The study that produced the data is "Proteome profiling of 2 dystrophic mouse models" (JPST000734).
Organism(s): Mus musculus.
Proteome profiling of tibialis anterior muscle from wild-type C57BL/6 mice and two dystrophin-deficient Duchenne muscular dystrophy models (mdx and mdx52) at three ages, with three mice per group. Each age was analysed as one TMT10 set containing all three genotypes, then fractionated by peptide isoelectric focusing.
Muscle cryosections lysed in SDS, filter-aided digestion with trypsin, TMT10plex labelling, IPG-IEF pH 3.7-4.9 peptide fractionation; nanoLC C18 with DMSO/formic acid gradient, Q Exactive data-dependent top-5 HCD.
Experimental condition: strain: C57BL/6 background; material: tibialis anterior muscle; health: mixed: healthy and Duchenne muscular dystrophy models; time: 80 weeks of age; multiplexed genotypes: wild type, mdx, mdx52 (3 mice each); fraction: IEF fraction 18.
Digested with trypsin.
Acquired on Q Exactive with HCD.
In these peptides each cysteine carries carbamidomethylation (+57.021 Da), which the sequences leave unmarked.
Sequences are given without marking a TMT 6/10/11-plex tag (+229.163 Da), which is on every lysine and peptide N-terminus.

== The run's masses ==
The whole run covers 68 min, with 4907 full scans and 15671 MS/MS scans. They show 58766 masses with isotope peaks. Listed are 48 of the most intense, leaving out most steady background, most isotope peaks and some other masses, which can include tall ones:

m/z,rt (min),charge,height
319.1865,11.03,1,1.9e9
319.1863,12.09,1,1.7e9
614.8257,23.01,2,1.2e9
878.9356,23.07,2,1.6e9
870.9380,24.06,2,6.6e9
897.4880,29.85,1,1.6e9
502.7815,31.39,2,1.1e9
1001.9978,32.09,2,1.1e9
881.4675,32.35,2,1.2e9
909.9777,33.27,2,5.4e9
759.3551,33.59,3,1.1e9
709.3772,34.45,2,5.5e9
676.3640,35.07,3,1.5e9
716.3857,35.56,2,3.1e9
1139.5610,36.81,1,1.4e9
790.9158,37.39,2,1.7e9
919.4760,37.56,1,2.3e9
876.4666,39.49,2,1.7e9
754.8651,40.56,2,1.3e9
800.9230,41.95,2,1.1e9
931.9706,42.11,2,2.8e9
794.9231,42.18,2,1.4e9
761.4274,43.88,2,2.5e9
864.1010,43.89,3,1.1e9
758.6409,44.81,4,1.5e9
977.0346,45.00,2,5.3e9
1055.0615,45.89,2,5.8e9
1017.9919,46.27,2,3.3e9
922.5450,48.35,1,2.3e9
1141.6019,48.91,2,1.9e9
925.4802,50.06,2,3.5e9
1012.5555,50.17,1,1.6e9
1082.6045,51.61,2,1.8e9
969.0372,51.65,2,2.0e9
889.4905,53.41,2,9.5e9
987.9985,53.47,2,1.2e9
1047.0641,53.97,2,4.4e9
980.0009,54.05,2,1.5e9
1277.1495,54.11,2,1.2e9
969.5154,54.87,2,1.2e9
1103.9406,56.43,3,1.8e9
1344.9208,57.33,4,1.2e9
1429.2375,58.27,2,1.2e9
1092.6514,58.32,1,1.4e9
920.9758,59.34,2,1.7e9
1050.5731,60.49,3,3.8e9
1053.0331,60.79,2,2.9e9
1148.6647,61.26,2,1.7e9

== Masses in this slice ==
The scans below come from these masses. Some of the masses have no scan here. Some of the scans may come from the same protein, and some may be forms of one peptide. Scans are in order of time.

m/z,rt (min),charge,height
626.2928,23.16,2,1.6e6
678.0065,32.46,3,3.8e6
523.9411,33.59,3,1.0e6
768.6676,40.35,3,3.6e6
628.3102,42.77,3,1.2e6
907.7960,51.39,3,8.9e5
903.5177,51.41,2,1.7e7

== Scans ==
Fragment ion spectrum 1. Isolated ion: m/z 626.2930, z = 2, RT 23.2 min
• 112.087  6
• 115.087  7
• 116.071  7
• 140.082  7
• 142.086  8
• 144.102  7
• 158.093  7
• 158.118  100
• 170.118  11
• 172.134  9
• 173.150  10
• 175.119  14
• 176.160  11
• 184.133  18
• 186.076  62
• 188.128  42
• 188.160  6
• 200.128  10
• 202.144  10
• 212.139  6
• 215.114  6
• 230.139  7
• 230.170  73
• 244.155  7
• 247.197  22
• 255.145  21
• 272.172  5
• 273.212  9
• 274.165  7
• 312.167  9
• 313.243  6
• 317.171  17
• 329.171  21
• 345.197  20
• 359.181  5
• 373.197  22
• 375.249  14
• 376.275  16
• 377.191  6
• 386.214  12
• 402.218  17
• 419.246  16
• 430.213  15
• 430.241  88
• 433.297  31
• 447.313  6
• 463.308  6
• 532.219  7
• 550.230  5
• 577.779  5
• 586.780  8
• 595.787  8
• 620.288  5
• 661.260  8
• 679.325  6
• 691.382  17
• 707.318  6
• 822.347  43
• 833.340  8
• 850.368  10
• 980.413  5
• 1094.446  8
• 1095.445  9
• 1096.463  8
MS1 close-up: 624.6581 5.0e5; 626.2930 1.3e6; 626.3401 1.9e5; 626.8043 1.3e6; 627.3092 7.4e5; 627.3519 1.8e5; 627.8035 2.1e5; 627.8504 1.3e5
Matched peaks: 112.09 -> immonium R-17, 158.09 -> y1-17, 175.12 -> y1, 230.17 -> tag ion, 255.15 -> y2-17, 272.17 -> y2, 312.17 -> y3-17, 402.22 -> b2, 430.24 -> y4, 620.29 -> b3, 679.33 -> a4, 707.32 -> b4, 822.35 -> b5, 833.34 -> y7-17, 850.37 -> y7, 980.41 -> b7
Suggested sequence: GDW(diox)SDTGPR (confidence 90%)
From: DDB1- and CUL4-associated factor 6 (Dcaf6, Q9DC22)

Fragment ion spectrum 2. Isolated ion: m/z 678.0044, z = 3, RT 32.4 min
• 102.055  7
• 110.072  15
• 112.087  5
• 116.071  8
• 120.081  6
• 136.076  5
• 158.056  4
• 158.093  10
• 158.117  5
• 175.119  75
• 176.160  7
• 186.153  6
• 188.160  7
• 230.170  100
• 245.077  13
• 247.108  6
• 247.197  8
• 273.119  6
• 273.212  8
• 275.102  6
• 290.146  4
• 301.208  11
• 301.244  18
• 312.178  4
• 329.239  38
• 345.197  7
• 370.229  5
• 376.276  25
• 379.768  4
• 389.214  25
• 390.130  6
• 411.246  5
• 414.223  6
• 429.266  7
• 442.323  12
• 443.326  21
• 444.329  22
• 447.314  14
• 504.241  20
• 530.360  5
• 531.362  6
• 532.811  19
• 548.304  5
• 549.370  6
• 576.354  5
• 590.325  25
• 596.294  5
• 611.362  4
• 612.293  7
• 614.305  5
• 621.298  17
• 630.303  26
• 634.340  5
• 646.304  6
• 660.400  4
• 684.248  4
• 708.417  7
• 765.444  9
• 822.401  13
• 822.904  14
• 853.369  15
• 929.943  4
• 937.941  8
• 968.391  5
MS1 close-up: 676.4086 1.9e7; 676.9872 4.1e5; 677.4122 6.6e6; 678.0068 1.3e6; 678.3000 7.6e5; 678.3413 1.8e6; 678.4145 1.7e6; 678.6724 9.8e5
Matched peaks: 112.09 -> immonium R-17, 120.08 -> immonium F, 136.08 -> immonium Y, 158.09 -> y1-17, 175.12 -> y1, 230.17 -> tag ion, 273.12 -> y2-17, 273.21 -> a1, 290.15 -> y2, 301.21 -> b1, 389.21 -> y3, 429.27 -> b2, 504.24 -> y4, 532.81 -> b5^2+, 590.33 -> b6^2+, 822.40 -> b10^2+, 822.90 -> b10^2+ iso1, 853.37 -> y7, 968.39 -> y8
Suggested sequence: AQKYDDSFDDVDR (confidence 99%)
From: Mitogen-activated protein kinase 12 (Mapk12, O08911)

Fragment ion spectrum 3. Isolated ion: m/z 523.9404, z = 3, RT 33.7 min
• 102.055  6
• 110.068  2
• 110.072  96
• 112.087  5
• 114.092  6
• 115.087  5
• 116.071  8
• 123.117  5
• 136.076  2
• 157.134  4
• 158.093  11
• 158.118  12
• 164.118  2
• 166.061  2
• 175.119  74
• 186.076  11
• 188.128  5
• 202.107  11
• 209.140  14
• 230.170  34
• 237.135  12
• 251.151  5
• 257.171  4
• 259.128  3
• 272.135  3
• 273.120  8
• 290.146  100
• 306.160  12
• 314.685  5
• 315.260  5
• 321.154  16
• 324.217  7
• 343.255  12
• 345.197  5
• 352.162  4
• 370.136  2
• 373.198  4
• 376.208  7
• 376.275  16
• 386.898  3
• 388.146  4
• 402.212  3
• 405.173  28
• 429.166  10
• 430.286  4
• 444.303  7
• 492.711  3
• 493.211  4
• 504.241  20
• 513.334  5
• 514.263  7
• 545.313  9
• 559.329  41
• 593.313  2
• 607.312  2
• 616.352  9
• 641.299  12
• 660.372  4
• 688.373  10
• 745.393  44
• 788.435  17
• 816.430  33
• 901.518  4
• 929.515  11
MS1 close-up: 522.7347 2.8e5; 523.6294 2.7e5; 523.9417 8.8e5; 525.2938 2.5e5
Matched peaks: 102.06 -> immonium E, 110.07 -> immonium H, 112.09 -> immonium R-17, 158.09 -> y1-17, 175.12 -> y1, 209.14 -> internal HV-28, 230.17 -> tag ion, 237.14 -> internal HV, 251.15 -> internal IH, 272.14 -> y2-18, 273.12 -> y2-17, 290.15 -> y2, 315.26 -> a1, 321.15 -> y5^2+, 343.26 -> b1, 352.16 -> internal HVN(deam), 388.15 -> y3-17, 405.17 -> y3, 444.30 -> b2, 504.24 -> y4, 559.33 -> b3, 641.30 -> y5, 660.37 -> a4, 688.37 -> b4, 745.39 -> b5, 788.44 -> a6, 816.43 -> b6, 901.52 -> a7, 929.52 -> b7
Suggested sequence: LTDEGAIHVN(deam)DR (confidence 99%)
From: SEC24 homolog B, COPII coat complex component (Sec24b, Q80ZX0)

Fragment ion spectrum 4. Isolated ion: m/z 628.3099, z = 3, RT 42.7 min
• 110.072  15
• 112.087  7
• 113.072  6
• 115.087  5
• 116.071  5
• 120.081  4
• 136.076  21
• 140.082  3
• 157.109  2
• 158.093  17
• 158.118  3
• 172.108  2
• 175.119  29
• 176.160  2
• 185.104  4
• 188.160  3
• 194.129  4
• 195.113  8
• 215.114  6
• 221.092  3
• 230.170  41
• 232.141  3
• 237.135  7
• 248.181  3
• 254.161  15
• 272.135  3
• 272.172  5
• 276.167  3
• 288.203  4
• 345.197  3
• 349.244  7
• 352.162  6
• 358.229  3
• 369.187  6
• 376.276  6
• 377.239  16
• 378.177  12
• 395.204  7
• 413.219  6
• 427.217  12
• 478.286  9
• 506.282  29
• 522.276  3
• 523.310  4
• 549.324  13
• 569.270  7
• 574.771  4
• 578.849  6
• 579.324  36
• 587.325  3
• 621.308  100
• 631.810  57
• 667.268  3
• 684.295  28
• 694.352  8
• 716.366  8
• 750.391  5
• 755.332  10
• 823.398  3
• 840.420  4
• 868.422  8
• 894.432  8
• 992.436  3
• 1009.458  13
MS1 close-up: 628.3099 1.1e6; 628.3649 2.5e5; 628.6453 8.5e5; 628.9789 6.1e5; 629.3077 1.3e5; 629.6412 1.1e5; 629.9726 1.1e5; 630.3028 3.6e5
Matched peaks: 112.09 -> immonium R-17, 120.08 -> immonium F, 136.08 -> immonium Y, 157.11 -> y1-18, 158.09 -> y1-17, 175.12 -> y1, 215.11 -> y2-17, 221.09 -> internal YG, 230.17 -> tag ion, 232.14 -> y2, 254.16 -> internal PR, 272.14 -> internal RD, 349.24 -> a1, 369.19 -> internal DPR, 377.24 -> b1, 378.18 -> y3-17, 395.20 -> y3, 478.29 -> a2, 506.28 -> b2, 569.27 -> internal PRDAE, 574.77 -> y10-17^2+, 579.32 -> y5, 621.31 -> b3, 631.81 -> y11^2+, 684.30 -> internal PRDAED, 694.35 -> y6, 823.40 -> y7, 894.43 -> y8, 992.44 -> y9-17, 1009.46 -> y9
Suggested sequence: FEDPRDAEDAIYGR (confidence 99%)
From: Serine/arginine-rich splicing factor 9 (Srsf9, Q9D0B0)

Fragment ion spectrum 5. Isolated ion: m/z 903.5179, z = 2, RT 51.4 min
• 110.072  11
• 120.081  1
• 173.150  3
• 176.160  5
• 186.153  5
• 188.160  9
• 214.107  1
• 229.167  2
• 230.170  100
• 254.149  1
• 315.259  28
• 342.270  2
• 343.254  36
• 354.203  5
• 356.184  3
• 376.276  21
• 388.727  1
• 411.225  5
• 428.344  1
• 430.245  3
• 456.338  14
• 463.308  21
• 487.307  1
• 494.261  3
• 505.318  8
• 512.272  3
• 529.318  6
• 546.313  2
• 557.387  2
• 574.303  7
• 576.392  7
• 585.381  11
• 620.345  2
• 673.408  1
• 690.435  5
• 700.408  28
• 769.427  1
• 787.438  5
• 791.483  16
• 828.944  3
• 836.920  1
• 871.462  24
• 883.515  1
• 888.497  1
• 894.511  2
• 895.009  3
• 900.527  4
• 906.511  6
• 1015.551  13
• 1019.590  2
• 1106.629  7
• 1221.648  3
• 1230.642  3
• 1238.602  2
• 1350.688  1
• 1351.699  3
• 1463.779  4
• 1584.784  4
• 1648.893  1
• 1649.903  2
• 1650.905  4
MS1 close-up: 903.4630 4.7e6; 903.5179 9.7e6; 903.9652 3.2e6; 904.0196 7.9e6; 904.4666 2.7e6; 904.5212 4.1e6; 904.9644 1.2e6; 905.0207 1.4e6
Matched peaks: 230.17 -> tag ion, 315.26 -> a1, 343.25 -> b1, 376.28 -> y1, 428.34 -> a2, 456.34 -> b2, 463.31 -> y2, 557.39 -> a3, 576.39 -> y3, 585.38 -> b3, 673.41 -> y4-17, 690.44 -> y4, 700.41 -> b4, 769.43 -> b5-18, 787.44 -> b5, 791.48 -> y5, 888.50 -> y6-18, 894.51 -> parent-18^2+, 895.01 -> parent-17^2+, 900.53 -> b6, 906.51 -> y6, 1015.55 -> b7, 1019.59 -> y7, 1106.63 -> y8, 1221.65 -> y9, 1230.64 -> b9, 1350.69 -> y10, 1463.78 -> y11
Suggested sequence: ILEDSLDTNLSK (confidence 99%)
From: Pentatricopeptide repeat-containing protein 2, mitochondrial (Ptcd2, Q8R3K3)

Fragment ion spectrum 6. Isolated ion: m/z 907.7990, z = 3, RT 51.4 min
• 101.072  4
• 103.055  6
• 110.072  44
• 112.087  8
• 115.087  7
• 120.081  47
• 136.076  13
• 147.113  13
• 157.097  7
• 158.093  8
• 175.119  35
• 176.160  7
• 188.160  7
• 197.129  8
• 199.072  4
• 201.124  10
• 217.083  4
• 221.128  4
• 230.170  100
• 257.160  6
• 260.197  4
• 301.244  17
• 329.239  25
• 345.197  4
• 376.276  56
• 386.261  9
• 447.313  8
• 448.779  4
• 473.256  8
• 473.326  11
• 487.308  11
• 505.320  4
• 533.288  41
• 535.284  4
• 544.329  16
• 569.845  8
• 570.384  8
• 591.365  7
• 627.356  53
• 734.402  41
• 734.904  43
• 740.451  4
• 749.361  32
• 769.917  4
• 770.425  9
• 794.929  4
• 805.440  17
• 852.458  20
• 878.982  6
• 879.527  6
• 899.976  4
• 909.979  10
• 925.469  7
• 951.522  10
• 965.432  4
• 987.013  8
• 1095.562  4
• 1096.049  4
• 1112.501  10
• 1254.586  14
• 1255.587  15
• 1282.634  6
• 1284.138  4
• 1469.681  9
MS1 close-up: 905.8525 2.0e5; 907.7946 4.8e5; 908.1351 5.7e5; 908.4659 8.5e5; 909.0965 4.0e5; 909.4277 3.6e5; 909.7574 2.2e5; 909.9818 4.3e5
Matched peaks: 112.09 -> immonium R-17, 120.08 -> immonium F, 158.09 -> y1-17, 175.12 -> y1, 197.13 -> internal PV, 199.07 -> internal TD-18, 217.08 -> internal TD, 230.17 -> tag ion, 257.16 -> y2-17, 301.24 -> a1, 329.24 -> b1, 386.26 -> b2, 448.78 -> b7^2+, 487.31 -> b3, 505.32 -> b8^2+, 533.29 -> y4, 544.33 -> b4, 569.85 -> b9^2+, 627.36 -> b10^2+, 734.40 -> b12^2+, 734.90 -> b12^2+ iso1, 740.45 -> b6, 749.36 -> y6, 769.92 -> b13^2+, 805.44 -> b14^2+, 878.98 -> b15^2+, 879.53 -> b7-17, 965.43 -> y8, 987.01 -> b17^2+, 1112.50 -> y9, 1254.59 -> y11, 1255.59 -> y11 iso1
Suggested sequence: VGTGPVRLEDVDAAFTDTDCVVR (confidence 99%)
From: Ubiquitin carboxyl-terminal hydrolase 19 (Usp19, Q3UJD6)

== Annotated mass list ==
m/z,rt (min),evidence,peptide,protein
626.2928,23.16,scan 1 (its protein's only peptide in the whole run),GDW(diox)SDTGPR,Dcaf6 (rests on one peptide)
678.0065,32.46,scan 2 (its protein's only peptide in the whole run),AQKYDDSFDDVDR,Mapk12 (rests on one peptide)
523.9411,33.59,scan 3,LTDEGAIHVN(deam)DR,Sec24b
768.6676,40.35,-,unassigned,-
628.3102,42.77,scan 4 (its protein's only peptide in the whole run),FEDPRDAEDAIYGR,Srsf9 (rests on one peptide)
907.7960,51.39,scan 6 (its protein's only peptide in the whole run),VGTGPVRLEDVDAAFTDTDCVVR,Usp19 (rests on one peptide)
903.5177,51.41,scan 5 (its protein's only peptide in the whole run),ILEDSLDTNLSK,Ptcd2 (rests on one peptide)